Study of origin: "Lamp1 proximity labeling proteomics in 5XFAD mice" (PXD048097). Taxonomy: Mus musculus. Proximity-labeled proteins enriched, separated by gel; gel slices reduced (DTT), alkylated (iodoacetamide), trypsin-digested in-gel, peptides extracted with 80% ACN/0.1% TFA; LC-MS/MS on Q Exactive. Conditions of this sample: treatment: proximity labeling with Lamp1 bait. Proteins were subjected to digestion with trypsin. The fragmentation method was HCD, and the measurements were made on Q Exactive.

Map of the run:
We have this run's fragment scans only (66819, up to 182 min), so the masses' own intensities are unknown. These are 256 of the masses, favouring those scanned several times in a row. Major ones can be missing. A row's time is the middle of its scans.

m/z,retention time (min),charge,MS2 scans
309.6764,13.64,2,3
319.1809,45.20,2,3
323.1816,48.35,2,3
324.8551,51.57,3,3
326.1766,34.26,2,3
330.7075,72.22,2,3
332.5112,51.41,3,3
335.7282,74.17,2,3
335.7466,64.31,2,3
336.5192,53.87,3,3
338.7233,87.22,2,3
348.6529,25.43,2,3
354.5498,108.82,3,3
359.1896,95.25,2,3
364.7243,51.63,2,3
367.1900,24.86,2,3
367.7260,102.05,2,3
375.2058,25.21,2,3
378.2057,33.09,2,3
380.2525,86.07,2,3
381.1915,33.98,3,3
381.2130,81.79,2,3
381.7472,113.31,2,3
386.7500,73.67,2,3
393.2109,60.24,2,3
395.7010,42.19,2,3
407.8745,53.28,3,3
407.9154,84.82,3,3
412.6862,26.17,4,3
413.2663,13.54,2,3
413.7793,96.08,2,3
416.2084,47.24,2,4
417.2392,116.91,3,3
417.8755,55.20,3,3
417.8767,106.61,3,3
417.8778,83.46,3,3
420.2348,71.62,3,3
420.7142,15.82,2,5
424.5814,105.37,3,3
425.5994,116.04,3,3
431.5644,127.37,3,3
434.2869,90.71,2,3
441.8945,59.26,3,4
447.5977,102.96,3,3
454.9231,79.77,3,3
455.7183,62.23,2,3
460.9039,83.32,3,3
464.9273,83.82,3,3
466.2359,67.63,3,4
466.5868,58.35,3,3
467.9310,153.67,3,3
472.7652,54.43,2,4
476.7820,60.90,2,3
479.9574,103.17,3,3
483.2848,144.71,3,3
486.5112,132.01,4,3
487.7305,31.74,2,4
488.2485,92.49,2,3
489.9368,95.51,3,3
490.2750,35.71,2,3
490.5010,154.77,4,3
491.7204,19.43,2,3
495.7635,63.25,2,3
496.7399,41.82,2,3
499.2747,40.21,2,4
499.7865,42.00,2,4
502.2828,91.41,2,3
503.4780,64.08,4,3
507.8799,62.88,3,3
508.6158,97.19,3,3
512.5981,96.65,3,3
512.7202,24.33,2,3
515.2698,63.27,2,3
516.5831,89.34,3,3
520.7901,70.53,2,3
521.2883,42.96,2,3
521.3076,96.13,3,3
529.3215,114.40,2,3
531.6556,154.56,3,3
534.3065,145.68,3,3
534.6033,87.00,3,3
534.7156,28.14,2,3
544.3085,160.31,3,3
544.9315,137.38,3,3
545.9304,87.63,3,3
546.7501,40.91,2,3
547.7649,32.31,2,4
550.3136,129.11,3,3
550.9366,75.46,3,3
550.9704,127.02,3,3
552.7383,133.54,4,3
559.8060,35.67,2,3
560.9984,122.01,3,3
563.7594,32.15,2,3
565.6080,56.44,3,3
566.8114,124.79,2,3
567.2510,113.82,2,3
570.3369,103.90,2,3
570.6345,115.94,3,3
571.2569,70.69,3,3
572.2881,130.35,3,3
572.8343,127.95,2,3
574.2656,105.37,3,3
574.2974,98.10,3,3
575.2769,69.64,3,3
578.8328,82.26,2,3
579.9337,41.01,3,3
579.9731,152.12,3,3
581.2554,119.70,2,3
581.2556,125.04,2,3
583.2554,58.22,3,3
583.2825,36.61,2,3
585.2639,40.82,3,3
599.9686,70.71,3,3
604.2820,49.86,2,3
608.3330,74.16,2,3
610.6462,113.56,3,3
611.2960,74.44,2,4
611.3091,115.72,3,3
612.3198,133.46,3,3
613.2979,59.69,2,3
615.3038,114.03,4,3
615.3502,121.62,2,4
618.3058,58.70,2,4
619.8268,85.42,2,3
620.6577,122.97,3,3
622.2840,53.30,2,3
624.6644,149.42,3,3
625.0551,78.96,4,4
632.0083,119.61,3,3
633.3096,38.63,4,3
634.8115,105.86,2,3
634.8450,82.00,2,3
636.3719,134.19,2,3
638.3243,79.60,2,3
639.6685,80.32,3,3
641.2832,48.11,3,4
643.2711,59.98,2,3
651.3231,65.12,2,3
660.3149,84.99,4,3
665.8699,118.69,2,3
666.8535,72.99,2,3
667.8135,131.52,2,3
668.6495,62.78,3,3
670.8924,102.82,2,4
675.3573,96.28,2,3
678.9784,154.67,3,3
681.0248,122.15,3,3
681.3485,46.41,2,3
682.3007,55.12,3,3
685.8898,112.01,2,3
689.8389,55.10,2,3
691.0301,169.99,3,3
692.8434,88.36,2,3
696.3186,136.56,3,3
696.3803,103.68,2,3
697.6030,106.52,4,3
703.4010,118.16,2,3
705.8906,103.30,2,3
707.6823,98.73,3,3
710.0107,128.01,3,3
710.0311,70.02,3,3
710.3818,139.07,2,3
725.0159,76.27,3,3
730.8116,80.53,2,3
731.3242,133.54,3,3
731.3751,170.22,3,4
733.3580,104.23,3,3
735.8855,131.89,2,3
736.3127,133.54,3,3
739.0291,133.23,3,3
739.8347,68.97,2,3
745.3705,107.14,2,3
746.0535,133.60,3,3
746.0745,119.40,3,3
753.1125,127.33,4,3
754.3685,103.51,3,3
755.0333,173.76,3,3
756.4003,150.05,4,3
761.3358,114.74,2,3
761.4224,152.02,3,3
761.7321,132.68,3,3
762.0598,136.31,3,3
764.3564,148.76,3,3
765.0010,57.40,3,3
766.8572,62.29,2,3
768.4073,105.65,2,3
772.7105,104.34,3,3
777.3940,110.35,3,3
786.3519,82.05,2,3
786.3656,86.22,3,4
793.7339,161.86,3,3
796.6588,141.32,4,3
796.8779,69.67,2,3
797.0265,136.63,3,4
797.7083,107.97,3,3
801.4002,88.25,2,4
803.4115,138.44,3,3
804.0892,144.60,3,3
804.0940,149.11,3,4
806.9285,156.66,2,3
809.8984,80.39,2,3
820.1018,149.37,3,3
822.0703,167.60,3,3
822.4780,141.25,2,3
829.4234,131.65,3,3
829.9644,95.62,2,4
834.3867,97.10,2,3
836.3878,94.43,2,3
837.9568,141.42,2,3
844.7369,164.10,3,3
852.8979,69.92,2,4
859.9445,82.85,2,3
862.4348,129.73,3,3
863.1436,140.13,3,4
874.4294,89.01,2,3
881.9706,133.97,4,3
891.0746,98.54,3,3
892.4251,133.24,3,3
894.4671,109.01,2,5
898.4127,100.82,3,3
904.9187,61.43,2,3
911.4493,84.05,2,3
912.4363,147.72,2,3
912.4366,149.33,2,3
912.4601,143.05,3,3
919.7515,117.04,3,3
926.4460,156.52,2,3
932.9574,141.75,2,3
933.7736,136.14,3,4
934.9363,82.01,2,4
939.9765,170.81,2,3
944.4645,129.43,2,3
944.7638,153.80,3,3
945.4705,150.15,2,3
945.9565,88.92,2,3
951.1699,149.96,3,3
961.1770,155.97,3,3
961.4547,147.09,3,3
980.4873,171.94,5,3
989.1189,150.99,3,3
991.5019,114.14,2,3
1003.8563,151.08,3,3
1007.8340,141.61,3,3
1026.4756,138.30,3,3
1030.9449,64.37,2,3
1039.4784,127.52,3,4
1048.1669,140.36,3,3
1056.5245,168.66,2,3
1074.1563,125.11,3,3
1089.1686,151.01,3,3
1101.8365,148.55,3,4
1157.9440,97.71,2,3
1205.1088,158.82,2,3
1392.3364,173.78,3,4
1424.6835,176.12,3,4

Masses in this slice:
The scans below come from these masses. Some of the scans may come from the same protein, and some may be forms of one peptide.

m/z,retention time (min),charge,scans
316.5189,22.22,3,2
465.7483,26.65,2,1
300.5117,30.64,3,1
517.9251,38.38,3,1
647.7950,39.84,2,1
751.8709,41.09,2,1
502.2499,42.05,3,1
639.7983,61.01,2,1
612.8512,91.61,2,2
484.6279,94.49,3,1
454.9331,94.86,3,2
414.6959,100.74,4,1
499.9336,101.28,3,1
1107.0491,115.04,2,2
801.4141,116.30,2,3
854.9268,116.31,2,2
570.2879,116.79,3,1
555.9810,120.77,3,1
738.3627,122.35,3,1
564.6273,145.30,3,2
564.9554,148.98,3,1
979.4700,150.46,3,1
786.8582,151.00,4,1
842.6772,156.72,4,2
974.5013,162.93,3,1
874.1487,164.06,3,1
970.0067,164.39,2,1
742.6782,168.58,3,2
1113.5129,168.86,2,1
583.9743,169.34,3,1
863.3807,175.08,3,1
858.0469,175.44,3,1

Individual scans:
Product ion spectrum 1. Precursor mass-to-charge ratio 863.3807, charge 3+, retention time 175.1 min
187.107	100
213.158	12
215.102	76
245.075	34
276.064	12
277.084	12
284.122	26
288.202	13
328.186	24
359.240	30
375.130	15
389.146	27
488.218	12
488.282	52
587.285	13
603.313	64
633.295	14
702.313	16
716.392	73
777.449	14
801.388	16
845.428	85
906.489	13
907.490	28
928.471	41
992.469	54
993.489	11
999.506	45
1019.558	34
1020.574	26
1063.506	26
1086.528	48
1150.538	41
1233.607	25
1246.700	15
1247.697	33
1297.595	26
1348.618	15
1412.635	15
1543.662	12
Match: DVLDC[+57.0215]VVDEMDFSAM[+15.9949]ELDEALR
Conf.: 99%
Close rivals: none
Interpreted peaks: 187.107 a2 | 213.158 int(VL) | 215.102 b2 | 245.075 int(DE) | 276.064 int(DC[+57.0215]) | 277.084 int(M[+15.9949]E) | 288.202 y2 | 328.186 b3 | 359.240 y3 | 375.130 int(DC[+57.0215]V) | 389.146 int(LDC[+57.0215]) | 488.218 int(VLDC[+57.0215]) | 488.282 y4 | 603.313 y5 | 702.313 b6 | 716.392 y6 | 801.388 b7 | 845.428 y7 | 928.471 y8-CH4SO | 992.469 y8 | 999.506 y9-CH4SO | 1063.506 y9 | 1150.538 y10 | 1233.607 y11-CH4SO | 1297.595 y11 | 1412.635 y12 | 1543.662 y13

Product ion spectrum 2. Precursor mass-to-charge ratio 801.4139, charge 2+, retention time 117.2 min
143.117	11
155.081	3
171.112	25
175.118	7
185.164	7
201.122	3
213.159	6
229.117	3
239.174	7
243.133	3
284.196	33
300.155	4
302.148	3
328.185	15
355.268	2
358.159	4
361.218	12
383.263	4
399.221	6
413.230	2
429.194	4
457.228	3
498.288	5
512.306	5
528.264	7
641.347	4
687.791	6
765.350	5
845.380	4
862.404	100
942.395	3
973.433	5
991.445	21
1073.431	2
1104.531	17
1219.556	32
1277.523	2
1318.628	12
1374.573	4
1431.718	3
Match: AVLVDLEPGTMDSVR
Conf.: 99%
Close rivals: none
Interpreted peaks: 143.117 a2 | 155.081 int(PG) | 171.112 b2 | 175.118 y1 | 185.164 int(VL-CO) | 201.122 int(DL-CO) | 213.159 int(VL) | 229.117 int(DL) | 243.133 int(LE) | 284.196 b3 | 328.185 int(LVD) | 355.268 a4 | 358.159 int(DLE) | 361.218 y3 | 383.263 b4 | 457.228 int(VDLE) | 498.288 b5 | 765.350 y7 | 845.380 y8-NH3 | 862.404 y8 | 973.433 y9-H2O | 991.445 y9 | 1104.531 y10 | 1219.556 y11 | 1318.628 y12 | 1431.718 y13

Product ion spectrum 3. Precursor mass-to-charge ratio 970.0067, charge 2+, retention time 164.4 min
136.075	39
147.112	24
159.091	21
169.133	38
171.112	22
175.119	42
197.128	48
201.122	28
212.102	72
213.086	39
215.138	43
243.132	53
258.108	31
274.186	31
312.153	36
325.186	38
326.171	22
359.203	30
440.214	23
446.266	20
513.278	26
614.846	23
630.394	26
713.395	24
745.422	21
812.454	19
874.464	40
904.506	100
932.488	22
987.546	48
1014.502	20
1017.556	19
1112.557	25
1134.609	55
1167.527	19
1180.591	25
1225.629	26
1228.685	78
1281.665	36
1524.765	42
Match: AFPVDQFFLEDALAVTR
Conf.: 90%
Close rivals: none
Interpreted peaks: 175.119 y1 | 312.153 int(PVD) | 440.214 int(PVDQ) | 446.266 y4 | 630.394 y6 | 745.422 y7 | 874.464 y8 | 987.546 y9 | 1134.609 y10 | 1281.665 y11 | 1524.765 y13

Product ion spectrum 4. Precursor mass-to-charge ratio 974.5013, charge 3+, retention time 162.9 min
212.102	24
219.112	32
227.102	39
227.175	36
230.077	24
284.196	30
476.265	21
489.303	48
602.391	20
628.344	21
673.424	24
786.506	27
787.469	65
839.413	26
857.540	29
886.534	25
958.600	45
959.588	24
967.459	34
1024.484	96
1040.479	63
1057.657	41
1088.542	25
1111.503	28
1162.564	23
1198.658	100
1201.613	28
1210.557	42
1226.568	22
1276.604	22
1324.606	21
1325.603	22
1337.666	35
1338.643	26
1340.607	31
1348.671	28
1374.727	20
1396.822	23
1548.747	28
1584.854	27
Match: LLGFGSALLDNVDPNPENFVGAGIIQTK plus a sodium ion in place of a proton (+21.982 Da), site not determined
Conf.: 40%
Close rivals: something else, probability 60%
Interpreted peaks: 227.175 b2 | 284.196 b3 | 489.303 y4 | 602.391 y5 | 628.344 b7-H2O | 787.469 y8 | 886.534 y9 | 1337.666 b13 | 1548.747 b15 | 1584.854 y15

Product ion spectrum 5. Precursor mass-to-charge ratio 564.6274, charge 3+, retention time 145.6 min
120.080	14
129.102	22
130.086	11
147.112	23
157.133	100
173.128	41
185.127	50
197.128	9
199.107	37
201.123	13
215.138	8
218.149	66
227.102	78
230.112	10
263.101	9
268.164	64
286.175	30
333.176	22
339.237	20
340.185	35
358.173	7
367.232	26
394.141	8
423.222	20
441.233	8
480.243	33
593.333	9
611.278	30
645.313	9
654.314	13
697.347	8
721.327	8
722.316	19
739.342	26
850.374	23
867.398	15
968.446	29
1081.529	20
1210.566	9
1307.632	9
Match: ALTVPELTQQMFDAK
Conf.: 99%
Close rivals: none
Interpreted peaks: 120.080 immonium F | 129.102 y1-H2O | 130.086 y1-NH3 | 147.112 y1 | 157.133 a2 | 185.127 b2 | 197.128 int(VP) | 199.107 int(PE-CO) | 201.123 y2-NH3 | 215.138 int(LT) | 218.149 y2 | 227.102 int(PE) | 230.112 int(TQ) | 263.101 int(FD) | 268.164 b3-H2O | 286.175 b3 | 333.176 y3 | 340.185 int(PEL) | 358.173 int(TQQ) | 367.232 b4-H2O | 394.141 int(MFD) | 441.233 int(PELT) | 480.243 y4 | 593.333 b6-H2O | 611.278 y5 | 645.313 y11-H2O++ | 654.314 y11++ | 697.347 int(PELTQQ) | 721.327 y6-H2O | 722.316 y6-NH3 | 739.342 y6 | 850.374 y7-NH3 | 867.398 y7 | 968.446 y8 | 1081.529 y9 | 1210.566 y10 | 1307.632 y11

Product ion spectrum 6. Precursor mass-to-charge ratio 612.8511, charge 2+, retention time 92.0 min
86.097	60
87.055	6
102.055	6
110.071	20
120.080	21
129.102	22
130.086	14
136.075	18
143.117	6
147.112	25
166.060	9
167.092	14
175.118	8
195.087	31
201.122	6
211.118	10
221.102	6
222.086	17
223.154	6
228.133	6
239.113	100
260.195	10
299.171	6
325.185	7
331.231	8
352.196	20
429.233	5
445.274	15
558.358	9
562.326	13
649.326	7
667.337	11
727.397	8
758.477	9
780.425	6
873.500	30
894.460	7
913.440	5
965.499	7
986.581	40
Match: THIDTVINALK
Conf.: 99%
Close rivals: none
Interpreted peaks: 86.097 immonium L/I | 87.055 immonium N | 110.071 immonium H | 129.102 y1-H2O | 130.086 y1-NH3 | 147.112 y1 | 201.122 int(TV) | 211.118 a2 | 221.102 b2-H2O | 228.133 int(IN) | 239.113 b2 | 260.195 y2 | 299.171 int(INA) | 331.231 y3 | 352.196 b3 | 429.233 int(IDTV) | 445.274 y4 | 558.358 y5 | 562.326 y10++ | 649.326 b6-H2O | 667.337 b6 | 758.477 y7 | 780.425 b7 | 873.500 y8 | 894.460 b8 | 965.499 b9 | 986.581 y9

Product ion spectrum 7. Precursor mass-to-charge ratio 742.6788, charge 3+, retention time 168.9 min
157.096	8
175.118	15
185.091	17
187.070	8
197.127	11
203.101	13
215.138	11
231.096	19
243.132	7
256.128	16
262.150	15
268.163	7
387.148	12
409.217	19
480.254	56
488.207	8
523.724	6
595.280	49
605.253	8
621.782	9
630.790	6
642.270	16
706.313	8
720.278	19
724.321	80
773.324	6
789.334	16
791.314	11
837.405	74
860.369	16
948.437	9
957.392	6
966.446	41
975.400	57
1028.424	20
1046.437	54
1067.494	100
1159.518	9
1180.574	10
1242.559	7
Match: SPAPSSDFADAITELEDAFSR
Conf.: 99%
Close rivals: none
Interpreted peaks: 157.096 a2 | 175.118 y1 | 185.091 b2 | 187.070 int(AD) | 197.127 int(IT-H2O) | 203.101 int(TE-CO) | 215.138 int(IT) | 231.096 int(TE) | 243.132 int(EL) | 256.128 b3 | 262.150 y2 | 387.148 int(PSSD) | 409.217 y3 | 480.254 y4 | 595.280 y5 | 605.253 int(PSSDFA) | 642.270 b7 | 706.313 y6-H2O | 724.321 y6 | 789.334 b8 | 837.405 y7 | 860.369 b9 | 948.437 y8-H2O | 957.392 b10-H2O | 966.446 y8 | 975.400 b10 | 1028.424 b11-H2O | 1046.437 b11 | 1067.494 y9 | 1159.518 b12 | 1180.574 y10 | 1242.559 b13-H2O

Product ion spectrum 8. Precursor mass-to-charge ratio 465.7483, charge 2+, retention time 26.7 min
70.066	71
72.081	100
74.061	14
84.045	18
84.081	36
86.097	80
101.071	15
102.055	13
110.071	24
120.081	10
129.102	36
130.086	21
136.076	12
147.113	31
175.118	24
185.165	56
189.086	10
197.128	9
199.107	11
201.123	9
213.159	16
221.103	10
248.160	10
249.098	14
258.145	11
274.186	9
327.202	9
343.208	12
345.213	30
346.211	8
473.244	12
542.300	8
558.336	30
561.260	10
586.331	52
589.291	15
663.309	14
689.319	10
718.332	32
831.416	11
Match: VLEENAQK
Conf.: 99%
Close rivals: none
Interpreted peaks: 72.081 immonium V | 84.045 immonium E-H2O | 84.081 immonium K-NH3 | 86.097 immonium L/I | 101.071 immonium Q | 102.055 immonium E | 129.102 y1-H2O | 130.086 y1-NH3 | 147.113 y1 | 185.165 a2 | 213.159 b2 | 258.145 y2-NH3 | 346.211 y3 | 589.291 y5 | 718.332 y6 | 831.416 y7

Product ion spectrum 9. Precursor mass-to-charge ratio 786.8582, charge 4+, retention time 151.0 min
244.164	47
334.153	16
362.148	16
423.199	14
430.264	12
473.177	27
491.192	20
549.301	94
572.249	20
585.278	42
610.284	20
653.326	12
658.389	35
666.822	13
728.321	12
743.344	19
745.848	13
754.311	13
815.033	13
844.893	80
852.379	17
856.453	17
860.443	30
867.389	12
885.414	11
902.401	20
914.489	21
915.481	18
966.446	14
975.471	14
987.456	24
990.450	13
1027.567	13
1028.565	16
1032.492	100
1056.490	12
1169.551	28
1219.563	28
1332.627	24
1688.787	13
Match: [+27.9949]-FWEVISDEHGIDPTGTYHGDSDLQLER
Conf.: 50%
Close rivals: something else, probability 50%
Interpreted peaks: 334.153 a2 | 362.148 b2 | 423.199 int(HGID) | 473.177 b3-H2O | 491.192 b3 | 572.249 b4-H2O | 585.278 y10++ | 658.389 y5 | 666.822 y11++ | 745.848 y13++ | 844.893 y15++ | 852.379 y23+++ | 860.443 y7 | 867.389 b23+++ | 885.414 y24+++ | 902.401 y16++ | 975.471 y8 | 987.456 y18++ | 990.450 y26+++ | 1032.492 y9 | 1169.551 y10 | 1332.627 y11 | 1688.787 y15

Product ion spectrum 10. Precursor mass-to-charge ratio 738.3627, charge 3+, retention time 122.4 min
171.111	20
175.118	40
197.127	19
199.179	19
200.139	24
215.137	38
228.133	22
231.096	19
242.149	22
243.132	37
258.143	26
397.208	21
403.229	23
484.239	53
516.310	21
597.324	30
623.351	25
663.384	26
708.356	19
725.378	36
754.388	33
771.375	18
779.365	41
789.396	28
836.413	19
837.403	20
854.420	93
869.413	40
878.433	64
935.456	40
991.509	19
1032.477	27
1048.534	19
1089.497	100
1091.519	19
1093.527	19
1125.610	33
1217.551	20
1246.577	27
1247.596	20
Match: LGEHNIDVLEGGEQFIDAEK
Conf.: 90%
Close rivals: none
Interpreted peaks: 171.111 b2 | 258.143 y2-H2O | 779.365 b7 | 878.433 b8 | 991.509 b9 | 1093.527 y10

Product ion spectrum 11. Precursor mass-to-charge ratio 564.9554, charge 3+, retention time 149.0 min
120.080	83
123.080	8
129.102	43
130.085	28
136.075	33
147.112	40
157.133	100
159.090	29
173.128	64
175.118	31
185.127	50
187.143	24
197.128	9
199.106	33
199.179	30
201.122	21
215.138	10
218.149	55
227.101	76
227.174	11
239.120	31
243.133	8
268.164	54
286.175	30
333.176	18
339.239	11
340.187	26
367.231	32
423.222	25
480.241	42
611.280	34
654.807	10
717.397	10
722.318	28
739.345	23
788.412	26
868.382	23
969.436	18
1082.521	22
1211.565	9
Relative to scan 5, this peptide measures about 0.98 Da heavier. The peaks in common include that scan's b2, b3, y1, y2, y3, y4, y5 and y6. Moved by the same mass, divided by the ion's charge: scan 5's y7 to 868.382, y8 to 969.436, y9 to 1082.521, y10 to 1211.565, y11++ to 654.807.
Match: ALTVPELTQ[+0.9840]QMFDAK
Conf.: 98%
Close rivals: none
Interpreted peaks: 120.080 immonium F | 129.102 y1-H2O | 130.085 y1-NH3 | 147.112 y1 | 157.133 a2 | 185.127 b2 | 187.143 int(LT-CO) | 197.128 int(VP) | 199.106 int(PE-CO) | 201.122 y2-NH3 | 215.138 int(LT) | 218.149 y2 | 227.101 int(PE) | 243.133 int(EL) | 268.164 b3-H2O | 286.175 b3 | 333.176 y3 | 340.187 int(PEL) | 367.231 b4-H2O | 480.241 y4 | 611.280 y5 | 654.807 y11++ | 722.318 y6-NH3 | 739.345 y6 | 868.382 y7 | 969.436 y8 | 1082.521 y9 | 1211.565 y10

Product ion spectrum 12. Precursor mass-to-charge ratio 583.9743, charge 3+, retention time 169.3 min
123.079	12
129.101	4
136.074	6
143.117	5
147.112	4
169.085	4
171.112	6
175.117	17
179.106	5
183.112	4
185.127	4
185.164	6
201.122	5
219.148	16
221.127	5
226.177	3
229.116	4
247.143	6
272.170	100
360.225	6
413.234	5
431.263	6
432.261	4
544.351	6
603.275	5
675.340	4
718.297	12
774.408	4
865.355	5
Match: FVLALLDLFDSEDPR
Conf.: 99%
Close rivals: none
Interpreted peaks: 175.117 y1 | 185.127 int(LA) | 201.122 int(LD-CO) | 219.148 a2 | 229.116 int(LD) | 247.143 b2 | 272.170 y2 | 360.225 b3 | 431.263 b4 | 544.351 b5 | 603.275 y5 | 718.297 y6 | 865.355 y7

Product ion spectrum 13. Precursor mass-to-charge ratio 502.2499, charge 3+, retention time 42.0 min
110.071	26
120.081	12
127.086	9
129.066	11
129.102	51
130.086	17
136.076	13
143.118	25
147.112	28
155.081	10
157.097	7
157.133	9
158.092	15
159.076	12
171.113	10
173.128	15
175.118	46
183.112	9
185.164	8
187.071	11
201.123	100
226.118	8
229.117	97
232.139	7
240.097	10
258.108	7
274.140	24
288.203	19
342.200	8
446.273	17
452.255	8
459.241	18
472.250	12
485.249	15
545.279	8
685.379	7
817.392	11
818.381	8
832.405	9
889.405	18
Match: GPAGPGPGPGSGAAPEAR selected as M+2
Conf.: 85%
Close rivals: something else, probability 15%
Interpreted peaks: 127.086 a2 | 155.081 b2 | 158.092 y1-NH3 | 175.118 y1 | 226.118 b3 | 472.250 y4

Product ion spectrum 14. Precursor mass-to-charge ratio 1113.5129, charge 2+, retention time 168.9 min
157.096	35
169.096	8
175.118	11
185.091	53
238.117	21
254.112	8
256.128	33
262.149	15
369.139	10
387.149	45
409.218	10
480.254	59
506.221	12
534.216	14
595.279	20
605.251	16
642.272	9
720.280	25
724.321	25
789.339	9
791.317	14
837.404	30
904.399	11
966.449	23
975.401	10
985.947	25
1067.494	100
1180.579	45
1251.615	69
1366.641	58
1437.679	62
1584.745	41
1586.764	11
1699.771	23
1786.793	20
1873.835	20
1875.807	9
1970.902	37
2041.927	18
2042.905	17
Same neutral mass as scan 7, at another charge and at about the same time. The peaks in common include that scan's y3, y4, y5, y6, y7, y8, y9 and y10.
Match: SPAPSSDFADAITELEDAFSR
Conf.: 99%
Close rivals: none
Interpreted peaks: 157.096 a2 | 169.096 int(PA) | 175.118 y1 | 185.091 b2 | 238.117 b3-H2O | 256.128 b3 | 262.149 y2 | 387.149 int(PSSD) | 409.218 y3 | 480.254 y4 | 534.216 int(PSSDF) | 595.279 y5 | 605.251 int(PSSDFA) | 642.272 b7 | 724.321 y6 | 789.339 b8 | 837.404 y7 | 966.449 y8 | 975.401 b10 | 985.947 y18++ | 1067.494 y9 | 1180.579 y10 | 1251.615 y11 | 1366.641 y12 | 1437.679 y13 | 1584.745 y14 | 1699.771 y15 | 1786.793 y16 | 1873.835 y17 | 1970.902 y18 | 2041.927 y19

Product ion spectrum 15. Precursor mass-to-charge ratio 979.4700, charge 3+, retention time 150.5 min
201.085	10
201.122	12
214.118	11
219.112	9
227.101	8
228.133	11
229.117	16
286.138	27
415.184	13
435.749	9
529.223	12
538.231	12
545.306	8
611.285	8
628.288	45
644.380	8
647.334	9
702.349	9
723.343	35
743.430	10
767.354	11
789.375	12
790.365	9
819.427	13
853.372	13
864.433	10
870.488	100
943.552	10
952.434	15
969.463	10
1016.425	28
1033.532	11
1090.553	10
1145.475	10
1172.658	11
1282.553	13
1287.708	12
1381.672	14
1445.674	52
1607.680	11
Match: [+42.0106]-TAAENVC[+57.0215]YTLINVPM[+15.9949]DSEPPSEISLK
Conf.: 60%
Close rivals: something else, probability 40%
Interpreted peaks: 201.085 int(AE) | 201.122 int(IS) | 214.118 int(NV) | 227.101 int(EP) | 228.133 int(IN) | 286.138 b3 | 415.184 b4 | 435.749 y8++ | 529.223 b5 | 538.231 int(C[+57.0215]YTL) | 628.288 b6 | 723.343 y13++ | 870.488 y8 | 1381.672 y13-CH4SO | 1445.674 y13

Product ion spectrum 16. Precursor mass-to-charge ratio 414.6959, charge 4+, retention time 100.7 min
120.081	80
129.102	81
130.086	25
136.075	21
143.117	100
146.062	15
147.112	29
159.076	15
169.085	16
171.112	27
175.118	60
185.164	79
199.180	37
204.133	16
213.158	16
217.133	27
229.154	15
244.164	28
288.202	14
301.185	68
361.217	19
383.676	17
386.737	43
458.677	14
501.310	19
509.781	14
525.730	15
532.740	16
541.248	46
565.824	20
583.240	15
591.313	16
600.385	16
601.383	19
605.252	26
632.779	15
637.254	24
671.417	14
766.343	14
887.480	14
Match: AVLVDLEPGTM[+15.9949]DSVR with a calcium ion in place of two protons (+37.947 Da) (unlocalised)
Conf.: 35%
Close rivals: AVLVDLEP[+15.9949]GTMDSVR with a calcium ion in place of two protons (+37.947 Da); the site is not settled, probability 5%; something else, probability 60%
Interpreted peaks for the first candidate: 143.117 a2 | 171.112 b2 | 175.118 y1 | 361.217 y3 | 458.677 y8++ | 605.252 y11-CH4SO++ | 637.254 y11++

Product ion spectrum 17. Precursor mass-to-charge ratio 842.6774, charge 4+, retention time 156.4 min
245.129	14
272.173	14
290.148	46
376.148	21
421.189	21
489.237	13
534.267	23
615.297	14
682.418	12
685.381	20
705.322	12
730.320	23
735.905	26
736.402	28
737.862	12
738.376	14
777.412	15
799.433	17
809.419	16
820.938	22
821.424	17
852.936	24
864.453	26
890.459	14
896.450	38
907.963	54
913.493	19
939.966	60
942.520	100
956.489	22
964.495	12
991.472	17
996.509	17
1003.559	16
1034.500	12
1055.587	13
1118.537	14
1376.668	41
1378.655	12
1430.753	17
Match: AFAMIIDKLEEDISSSM[+15.9949]TNSTAASRPPVTLR
Conf.: 90%
Close rivals: none
Interpreted peaks: 245.129 int(MI) | 290.148 b3 | 421.189 b4 | 534.267 b5 | 682.418 y6 | 685.381 y13++ | 735.905 y14++ | 736.402 y14++ 13C | 809.419 y15++ | 820.938 y16-CH4SO++ | 852.936 y16++ | 864.453 y17-CH4SO++ | 896.450 y17++ | 907.963 y18-CH4SO++ | 939.966 y18++ | 996.509 y19++ | 1003.559 b9 | 1118.537 y21++ | 1376.668 b12

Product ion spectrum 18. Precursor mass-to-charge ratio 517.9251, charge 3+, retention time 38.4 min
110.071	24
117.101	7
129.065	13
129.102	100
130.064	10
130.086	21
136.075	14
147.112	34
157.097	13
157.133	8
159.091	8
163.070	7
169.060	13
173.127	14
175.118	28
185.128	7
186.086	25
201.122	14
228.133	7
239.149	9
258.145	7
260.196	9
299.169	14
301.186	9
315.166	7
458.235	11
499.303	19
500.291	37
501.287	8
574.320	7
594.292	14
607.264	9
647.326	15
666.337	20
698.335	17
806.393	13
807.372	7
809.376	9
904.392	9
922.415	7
Match: GVVRPSM[+15.9949]SQC[+57.0215]SSLK
Conf.: 90%
Close rivals: none
Interpreted peaks: 129.102 a2 | 130.086 y1-NH3 | 147.112 y1 | 157.097 b2 | 260.196 y2 | 594.292 y5 | 666.337 y12-CH4SO++ | 698.335 y12++ | 809.376 y7

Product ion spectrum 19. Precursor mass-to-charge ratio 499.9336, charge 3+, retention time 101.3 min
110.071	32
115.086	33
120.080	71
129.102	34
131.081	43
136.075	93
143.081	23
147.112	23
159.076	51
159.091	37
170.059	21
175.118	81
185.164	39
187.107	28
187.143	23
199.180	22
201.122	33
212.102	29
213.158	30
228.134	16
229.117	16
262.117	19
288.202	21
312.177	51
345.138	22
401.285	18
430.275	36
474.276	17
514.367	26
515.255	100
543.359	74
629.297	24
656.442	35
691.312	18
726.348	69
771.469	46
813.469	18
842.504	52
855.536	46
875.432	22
Match: VLINFNAPNPQDR
Conf.: 90%
Close rivals: none
Interpreted peaks: 120.080 immonium F | 175.118 y1 | 185.164 a2 | 213.158 b2 | 515.255 y4 | 629.297 y5 | 726.348 y6

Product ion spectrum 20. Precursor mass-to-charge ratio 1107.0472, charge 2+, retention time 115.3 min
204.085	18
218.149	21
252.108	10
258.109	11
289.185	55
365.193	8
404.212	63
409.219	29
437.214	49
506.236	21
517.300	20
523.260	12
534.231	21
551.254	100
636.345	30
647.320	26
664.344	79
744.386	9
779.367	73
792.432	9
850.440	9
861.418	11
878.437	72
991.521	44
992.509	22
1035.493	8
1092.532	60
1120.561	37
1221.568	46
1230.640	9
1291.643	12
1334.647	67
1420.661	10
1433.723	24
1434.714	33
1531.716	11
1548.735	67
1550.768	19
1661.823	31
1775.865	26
The same neutral mass as scan 10, at another charge, but 7 min earlier. The peaks in common include that scan's b7, b8 and b9.
Match: LGEHNIDVLEGGEQFIDAEK
Conf.: 90%
Close rivals: none
Interpreted peaks: 252.108 int(HN) | 258.109 int(EQ) | 365.193 int(HNI) | 409.219 a4 | 437.214 b4 | 523.260 a5 | 534.231 b5-NH3 | 551.254 b5 | 636.345 a6 | 647.320 b6-NH3 | 664.344 b6 | 779.367 b7 | 850.440 y7 | 861.418 b8-NH3 | 878.437 b8 | 991.521 b9 | 1120.561 b10 | 1434.714 y13 | 1531.716 y14-H2O

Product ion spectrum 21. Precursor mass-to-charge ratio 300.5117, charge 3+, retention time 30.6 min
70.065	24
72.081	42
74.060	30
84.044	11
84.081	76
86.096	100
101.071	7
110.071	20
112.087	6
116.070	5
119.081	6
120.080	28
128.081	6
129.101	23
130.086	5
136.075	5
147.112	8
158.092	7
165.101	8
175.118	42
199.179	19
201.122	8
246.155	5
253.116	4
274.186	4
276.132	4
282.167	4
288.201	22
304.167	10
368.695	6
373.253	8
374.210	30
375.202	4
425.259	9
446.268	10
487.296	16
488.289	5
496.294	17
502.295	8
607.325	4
Match: KFQAHIR
Conf.: 98%
Close rivals: none
Interpreted peaks: 84.044 immonium Q-NH3 | 84.081 immonium K-NH3 | 86.096 immonium L/I | 101.071 immonium Q | 110.071 immonium H | 112.087 immonium R-NH3 | 120.080 immonium F | 158.092 y1-NH3 | 175.118 y1 | 288.201 y2 | 304.167 y5-NH3++ | 425.259 y3 | 496.294 y4 | 607.325 y5-NH3

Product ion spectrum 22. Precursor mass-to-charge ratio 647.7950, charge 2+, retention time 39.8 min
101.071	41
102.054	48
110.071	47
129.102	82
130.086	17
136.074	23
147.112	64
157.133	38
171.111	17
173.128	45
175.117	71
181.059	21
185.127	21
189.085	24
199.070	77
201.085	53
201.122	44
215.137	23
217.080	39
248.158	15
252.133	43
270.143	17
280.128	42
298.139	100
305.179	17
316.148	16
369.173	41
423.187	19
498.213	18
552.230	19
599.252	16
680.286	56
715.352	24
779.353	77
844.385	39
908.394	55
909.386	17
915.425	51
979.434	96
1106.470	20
Match: ESVAEVQEM[+15.9949]EK
Conf.: 99%
Close rivals: none
Interpreted peaks: 101.071 immonium Q | 102.054 a1 | 129.102 y1-H2O | 130.086 y1-NH3 | 147.112 y1 | 171.111 int(VA) | 189.085 a2 | 199.070 b2-H2O | 201.085 int(AE) | 217.080 b2 | 298.139 b3-H2O | 316.148 b3 | 369.173 b4-H2O | 423.187 y3 | 498.213 b5-H2O | 552.230 y4 | 680.286 y5 | 715.352 y6-CH4SO | 779.353 y6 | 908.394 y7 | 979.434 y8

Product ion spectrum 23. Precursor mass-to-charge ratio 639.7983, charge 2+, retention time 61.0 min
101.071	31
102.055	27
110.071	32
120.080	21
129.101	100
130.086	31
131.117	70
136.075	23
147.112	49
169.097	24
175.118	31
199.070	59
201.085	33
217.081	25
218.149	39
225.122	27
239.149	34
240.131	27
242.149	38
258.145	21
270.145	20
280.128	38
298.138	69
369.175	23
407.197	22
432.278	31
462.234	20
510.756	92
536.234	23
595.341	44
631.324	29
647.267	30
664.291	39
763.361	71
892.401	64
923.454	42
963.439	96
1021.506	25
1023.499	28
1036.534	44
Relative to scan 22, this peptide measures about 15.99 Da lighter. Recurring here: scan 22's b2 and y1. Shifted by that mass: scan 22's y3 to 407.197, y4 to 536.234, y5 to 664.291, y6 to 763.361, y7 to 892.401.
Match: ESVAEVQEMEK
Conf.: 99%
Close rivals: none
Interpreted peaks: 101.071 immonium Q | 102.055 a1 | 129.101 y1-H2O | 130.086 y1-NH3 | 147.112 y1 | 199.070 b2-H2O | 201.085 int(AE) | 217.081 b2 | 258.145 y2-H2O | 298.138 b3-H2O | 369.175 b4-H2O | 407.197 y3 | 536.234 y4 | 647.267 y5-NH3 | 664.291 y5 | 763.361 y6 | 892.401 y7 | 963.439 y8

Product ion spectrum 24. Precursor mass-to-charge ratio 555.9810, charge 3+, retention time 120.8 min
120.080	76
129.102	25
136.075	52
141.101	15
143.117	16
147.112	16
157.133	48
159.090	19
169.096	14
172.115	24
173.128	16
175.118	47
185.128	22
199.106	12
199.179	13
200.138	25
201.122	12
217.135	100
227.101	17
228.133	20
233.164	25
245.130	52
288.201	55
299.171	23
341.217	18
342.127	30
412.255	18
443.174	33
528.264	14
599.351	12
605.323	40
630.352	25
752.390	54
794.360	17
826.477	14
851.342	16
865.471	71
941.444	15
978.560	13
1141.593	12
Match: AINLLPANTQINDIR
Conf.: 99%
Close rivals: none
Interpreted peaks: 157.133 a2 | 175.118 y1 | 185.128 b2 | 288.201 y2 | 299.171 b3 | 341.217 int(INL) | 412.255 b4 | 630.352 y5 | 1141.593 y10

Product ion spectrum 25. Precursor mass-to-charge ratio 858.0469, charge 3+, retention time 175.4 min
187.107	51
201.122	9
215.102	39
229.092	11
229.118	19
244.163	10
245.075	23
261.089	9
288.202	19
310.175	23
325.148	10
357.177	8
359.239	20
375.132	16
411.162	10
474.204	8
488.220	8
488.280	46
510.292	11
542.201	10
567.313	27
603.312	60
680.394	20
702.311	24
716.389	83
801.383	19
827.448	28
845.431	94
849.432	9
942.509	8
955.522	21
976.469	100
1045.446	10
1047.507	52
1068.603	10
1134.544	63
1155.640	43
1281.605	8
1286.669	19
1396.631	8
Compared with scan 1, the neutral mass is about 16.00 Da lighter. The peaks in common include that scan's b6, b7, y2, y3, y4, y5, y6 and y7. Moved by the same mass: that scan's y8 to 976.469, y9 to 1047.507, y10 to 1134.544, y11 to 1281.605, y12 to 1396.631.
Match: DVLDC[+57.0215]VVDEMDFSAMELDEALR
Conf.: 99%
Close rivals: none
Interpreted peaks: 187.107 a2 | 201.122 int(LD-CO) | 215.102 b2 | 229.118 int(LD) | 245.075 int(DE) | 261.089 int(EM) | 288.202 y2 | 310.175 b3-H2O | 359.239 y3 | 375.132 int(DC[+57.0215]V) | 488.280 y4 | 603.312 y5 | 702.311 b6 | 716.389 y6 | 801.383 b7 | 845.431 y7 | 976.469 y8 | 1045.446 b9 | 1047.507 y9 | 1134.544 y10 | 1281.605 y11 | 1396.631 y12
Likely interfering peptide: EAGGNMSIQFLGTVYK (2+), giving 510.292 y4 | 567.313 y5 | 680.394 y6 | 955.522 y8 | 1068.603 y9 | 1155.640 y10 | 1286.669 y11

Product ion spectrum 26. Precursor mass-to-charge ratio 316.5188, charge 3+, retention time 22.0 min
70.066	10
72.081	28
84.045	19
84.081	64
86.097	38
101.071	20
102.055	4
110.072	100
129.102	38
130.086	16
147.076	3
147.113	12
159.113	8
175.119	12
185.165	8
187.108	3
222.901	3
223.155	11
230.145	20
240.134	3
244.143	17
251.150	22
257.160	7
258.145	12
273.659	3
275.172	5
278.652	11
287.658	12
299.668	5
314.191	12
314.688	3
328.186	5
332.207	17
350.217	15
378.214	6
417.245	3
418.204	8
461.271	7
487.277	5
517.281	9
Match: HLVHSVQK
Conf.: 99%
Close rivals: none
Interpreted peaks: 72.081 immonium V | 84.045 immonium Q-NH3 | 84.081 immonium K-NH3 | 86.097 immonium L/I | 101.071 immonium Q | 110.072 immonium H | 129.102 y1-H2O | 130.086 y1-NH3 | 147.113 y1 | 159.113 int(SV-CO) | 187.108 int(SV) | 223.155 a2 | 244.143 b4++ | 251.150 b2 | 257.160 y2-H2O | 258.145 y2-NH3 | 275.172 y2 | 278.652 b5-H2O++ | 287.658 b5++ | 299.668 y5++ | 328.186 b6-H2O++ | 332.207 b3-H2O | 350.217 b3 | 461.271 y4 | 487.277 b4

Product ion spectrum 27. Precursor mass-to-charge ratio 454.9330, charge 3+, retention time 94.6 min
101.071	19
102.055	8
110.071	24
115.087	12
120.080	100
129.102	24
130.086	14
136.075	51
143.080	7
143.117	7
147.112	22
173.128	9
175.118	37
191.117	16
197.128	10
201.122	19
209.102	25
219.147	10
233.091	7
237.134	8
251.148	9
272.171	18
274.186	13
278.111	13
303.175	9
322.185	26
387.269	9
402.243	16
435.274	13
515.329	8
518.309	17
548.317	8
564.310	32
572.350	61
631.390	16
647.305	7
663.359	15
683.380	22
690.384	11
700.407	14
Match: AHLLEVQGLQVR
Conf.: 99%
Close rivals: none
Interpreted peaks: 101.071 immonium Q | 102.055 immonium E | 110.071 immonium H | 175.118 y1 | 209.102 b2 | 274.186 y2 | 322.185 b3 | 402.243 y3 | 435.274 b4 | 515.329 y4 | 564.310 b5 | 572.350 y5 | 683.380 y6-NH3 | 700.407 y6

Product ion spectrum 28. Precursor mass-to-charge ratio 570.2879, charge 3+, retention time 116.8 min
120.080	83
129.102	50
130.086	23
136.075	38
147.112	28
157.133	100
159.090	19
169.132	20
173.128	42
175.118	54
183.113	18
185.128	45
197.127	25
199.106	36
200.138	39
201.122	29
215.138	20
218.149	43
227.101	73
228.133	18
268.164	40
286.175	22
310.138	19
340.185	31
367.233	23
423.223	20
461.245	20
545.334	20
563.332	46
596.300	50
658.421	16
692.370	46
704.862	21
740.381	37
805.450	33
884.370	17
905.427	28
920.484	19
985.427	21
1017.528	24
Compared with scan 11, the neutral mass is about 16.00 Da heavier. Recurring here: scan 11's b2, b3, y1 and y2. Moved by the same mass: that scan's y7 to 884.370, y8 to 985.427.
Match: ALTVPELTQ[+0.9840]QM[+15.9949]FDAK
Conf.: 55%
Close rivals: ALTVPELTQQ[+0.9840]M[+15.9949]FDAK, probability 30%
Interpreted peaks for the first candidate: 120.080 immonium F | 129.102 y1-H2O | 130.086 y1-NH3 | 147.112 y1 | 157.133 a2 | 185.128 b2 | 200.138 y2-H2O | 201.122 y2-NH3 | 218.149 y2 | 268.164 b3-H2O | 286.175 b3 | 340.185 int(PEL) | 367.233 b4-H2O | 884.370 y7 | 985.427 y8

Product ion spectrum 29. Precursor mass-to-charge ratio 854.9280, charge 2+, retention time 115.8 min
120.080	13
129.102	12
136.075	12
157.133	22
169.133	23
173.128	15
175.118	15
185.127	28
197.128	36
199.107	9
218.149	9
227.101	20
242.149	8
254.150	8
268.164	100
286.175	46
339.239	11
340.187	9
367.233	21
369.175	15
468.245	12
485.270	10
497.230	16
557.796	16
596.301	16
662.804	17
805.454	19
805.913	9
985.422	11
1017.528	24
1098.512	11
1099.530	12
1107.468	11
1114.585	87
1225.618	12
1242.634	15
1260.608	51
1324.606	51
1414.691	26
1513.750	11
Match: ALTVPELTQQ[+0.9840]M[+15.9949]FDAK
Conf.: 45%
Close rivals: ALTVPELTQ[+0.9840]QM[+15.9949]FDAK, probability 40%; something else, probability 15%
Interpreted peaks for the first candidate: 120.080 immonium F | 129.102 y1-H2O | 157.133 a2 | 185.127 b2 | 218.149 y2 | 268.164 b3-H2O | 286.175 b3 | 340.187 int(PEL) | 367.233 b4-H2O | 662.804 y11++ | 985.422 y8 | 1098.512 y9 | 1260.608 y11-CH4SO | 1324.606 y11

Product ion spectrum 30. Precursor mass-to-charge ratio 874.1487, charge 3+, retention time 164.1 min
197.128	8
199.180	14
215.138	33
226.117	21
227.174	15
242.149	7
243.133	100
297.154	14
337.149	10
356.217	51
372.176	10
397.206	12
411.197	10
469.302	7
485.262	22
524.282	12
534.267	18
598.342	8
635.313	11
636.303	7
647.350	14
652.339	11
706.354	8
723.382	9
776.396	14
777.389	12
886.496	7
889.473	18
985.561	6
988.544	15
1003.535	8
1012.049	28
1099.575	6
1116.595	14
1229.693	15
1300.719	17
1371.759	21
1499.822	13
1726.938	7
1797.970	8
Match: LELLEPQANLQAALQVLELHYSK
Conf.: 99%
Close rivals: none
Interpreted peaks: 199.180 int(LL-CO) | 215.138 a2 | 226.117 int(PQ) | 227.174 int(LL) | 242.149 int(LQ) | 243.133 b2 | 297.154 int(PQA) | 356.217 b3 | 397.206 y3 | 411.197 int(PQAN) | 469.302 b4 | 485.262 int(ELLE) | 524.282 int(PQANL) | 534.267 y4 | 598.342 b5 | 647.350 y5 | 652.339 int(PQANLQ) | 776.396 y6 | 889.473 y7 | 988.544 y8 | 1003.535 y18-NH3++ | 1012.049 y18++ | 1099.575 y9-NH3 | 1116.595 y9 | 1229.693 y10 | 1300.719 y11 | 1371.759 y12 | 1499.822 y13 | 1726.938 y15 | 1797.970 y16

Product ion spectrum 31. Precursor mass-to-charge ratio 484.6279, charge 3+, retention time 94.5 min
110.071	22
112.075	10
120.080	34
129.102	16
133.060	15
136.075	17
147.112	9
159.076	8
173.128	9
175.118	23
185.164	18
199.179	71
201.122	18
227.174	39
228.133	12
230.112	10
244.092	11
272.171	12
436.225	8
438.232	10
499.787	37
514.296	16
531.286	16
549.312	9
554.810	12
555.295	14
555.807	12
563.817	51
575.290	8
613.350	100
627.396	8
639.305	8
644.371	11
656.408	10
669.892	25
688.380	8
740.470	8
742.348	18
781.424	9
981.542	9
Match: LLVQSIELQRPR
Conf.: 99%
Close rivals: none
Interpreted peaks: 173.128 int(SI-CO) | 175.118 y1 | 199.179 a2 | 201.122 int(SI) | 227.174 b2 | 228.133 int(VQ) | 272.171 y2 | 499.787 y8++ | 554.810 y9-H2O++ | 563.817 y9++ | 613.350 y10++ | 669.892 y11++ | 781.424 y6-NH3 | 981.542 y8-NH3

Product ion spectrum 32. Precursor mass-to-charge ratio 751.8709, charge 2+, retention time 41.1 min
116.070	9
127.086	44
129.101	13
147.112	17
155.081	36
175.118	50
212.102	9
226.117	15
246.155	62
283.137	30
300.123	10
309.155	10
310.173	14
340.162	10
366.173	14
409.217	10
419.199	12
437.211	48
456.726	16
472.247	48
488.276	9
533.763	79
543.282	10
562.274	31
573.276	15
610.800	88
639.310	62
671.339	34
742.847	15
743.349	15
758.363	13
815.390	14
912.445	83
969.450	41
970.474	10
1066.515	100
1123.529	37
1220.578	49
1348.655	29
Match: GPAGPGPGPGSGAAPEAR
Conf.: 99%
Close rivals: none
Interpreted peaks: 127.086 a2 | 155.081 b2 | 175.118 y1 | 212.102 int(GPG) | 226.117 b3 | 246.155 y2 | 283.137 b4 | 309.155 int(GPGP) | 409.217 a6 | 419.199 b6-H2O | 437.211 b6 | 456.726 y10++ | 472.247 y4 | 533.763 y12++ | 543.282 y5 | 562.274 y13++ | 573.276 b8-H2O | 610.800 y14++ | 639.310 y15++ | 671.339 y7 | 742.847 precursor-H2O++ | 743.349 precursor-NH3++ | 758.363 y8 | 815.390 y9 | 912.445 y10 | 969.450 y11 | 1066.515 y12 | 1123.529 y13 | 1220.578 y14 | 1348.655 y16

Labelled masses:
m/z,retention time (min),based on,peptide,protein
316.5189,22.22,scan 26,HLVHSVQK,Dlgap3 (or a close relative)
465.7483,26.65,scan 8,VLEENAQK,Vps39
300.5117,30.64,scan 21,KFQAHIR,Iqsec1 (or a close relative)
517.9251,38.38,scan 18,GVVRPSM[+15.9949]SQC[+57.0215]SSLK,Iqsec1
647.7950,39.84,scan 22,ESVAEVQEM[+15.9949]EK,Iqsec1
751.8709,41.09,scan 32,GPAGPGPGPGSGAAPEAR,Dlgap3
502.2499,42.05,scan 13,GPAGPGPGPGSGAAPEAR selected as M+2,Dlgap3
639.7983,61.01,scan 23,ESVAEVQEMEK,Iqsec1
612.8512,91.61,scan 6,THIDTVINALK,Ap2a1
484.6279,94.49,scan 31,LLVQSIELQRPR,Vps39
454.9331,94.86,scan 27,AHLLEVQGLQVR,Ppp1r9a
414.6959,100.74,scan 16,AVLVDLEPGTM[+15.9949]DSVR + a calcium ion in place of two protons (+37.947 Da) (site open) (only a guess),"Tubb4b (or a close relative), if the peptide is right"
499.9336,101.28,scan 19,VLINFNAPNPQDR,Iqsec1
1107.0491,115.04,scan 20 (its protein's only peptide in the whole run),LGEHNIDVLEGGEQFIDAEK,RIKEN cDNA 1810009J06 gene (Q9CPN7) (rests on one peptide)
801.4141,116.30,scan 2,AVLVDLEPGTMDSVR,Tubb4b (or a close relative)
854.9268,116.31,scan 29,ALTVPELTQQ[+0.9840]M[+15.9949]FDAK (site uncertain),Tubb4b (or a close relative)
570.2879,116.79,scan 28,ALTVPELTQ[+0.9840]QM[+15.9949]FDAK (site uncertain),Tubb4b (or a close relative)
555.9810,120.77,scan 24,AINLLPANTQINDIR,Vps39
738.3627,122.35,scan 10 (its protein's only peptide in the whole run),LGEHNIDVLEGGEQFIDAEK,RIKEN cDNA 1810009J06 gene (Q9CPN7) (rests on one peptide)
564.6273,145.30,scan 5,ALTVPELTQQMFDAK,Tubb4b (or a close relative)
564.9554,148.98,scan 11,ALTVPELTQ[+0.9840]QMFDAK,Tubb4b (or a close relative)
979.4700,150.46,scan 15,[+42.0106]-TAAENVC[+57.0215]YTLINVPM[+15.9949]DSEPPSEISLK (uncertain),"Copb1, if the peptide is right"
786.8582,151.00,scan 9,[+27.9949]-FWEVISDEHGIDPTGTYHGDSDLQLER (only a guess),"Tubb4b (or a close relative), if the peptide is right"
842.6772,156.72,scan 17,AFAMIIDKLEEDISSSM[+15.9949]TNSTAASRPPVTLR,Pcbp2
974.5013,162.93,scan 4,"LLGFGSALLDNVDPNPENFVGAGIIQTK, carrying a sodium ion in place of a proton (+21.982 Da) at an undetermined site (only a guess)","Ap2a1, if the peptide is right"
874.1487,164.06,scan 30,LELLEPQANLQAALQVLELHYSK,Vps39
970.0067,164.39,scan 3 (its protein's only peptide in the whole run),AFPVDQFFLEDALAVTR,Dhx57 (rests on one peptide)
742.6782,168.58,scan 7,SPAPSSDFADAITELEDAFSR,Iqsec1
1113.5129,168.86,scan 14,SPAPSSDFADAITELEDAFSR,Iqsec1
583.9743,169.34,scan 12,FVLALLDLFDSEDPR,Ppp2r5d
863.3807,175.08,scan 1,DVLDC[+57.0215]VVDEMDFSAM[+15.9949]ELDEALR,Iqsec1
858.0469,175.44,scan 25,DVLDC[+57.0215]VVDEMDFSAMELDEALR,Iqsec1

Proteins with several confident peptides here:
- Scans 1, 7, 14, 18, 19, 21, 22, 23 and 25: 6 peptides of IQ motif and SEC7 domain-containing protein 1 (Iqsec1, Q8R0S2). These scans cover residues 223-243, 586-614, 836-848, 857-867 and 879-892 of its 961 residues. 1 of the peptides could also come from a close relative.
- Scans 2, 5, 11, 28 and 29: 2 peptides of Tubulin beta-4B chain (Tubb4b, P68372). These scans cover residues 63-77 and 283-297 of its 445 residues. Each could also come from a close relative. Scans 9 and 16 may belong here too.
- Scans 8, 24, 30 and 31: 4 peptides of Vam6/Vps39-like protein (Vps39, Q8R5L3). These scans cover residues 274-285, 759-781, 787-801 and 807-814 of its 886 residues.
- Scans 13, 26 and 32: 2 peptides of Disks large-associated protein 3 (Dlgap3, Q6PFD5). These scans cover residues 145-162 and 171-178 of its 977 residues. 1 of the peptides could also come from a close relative.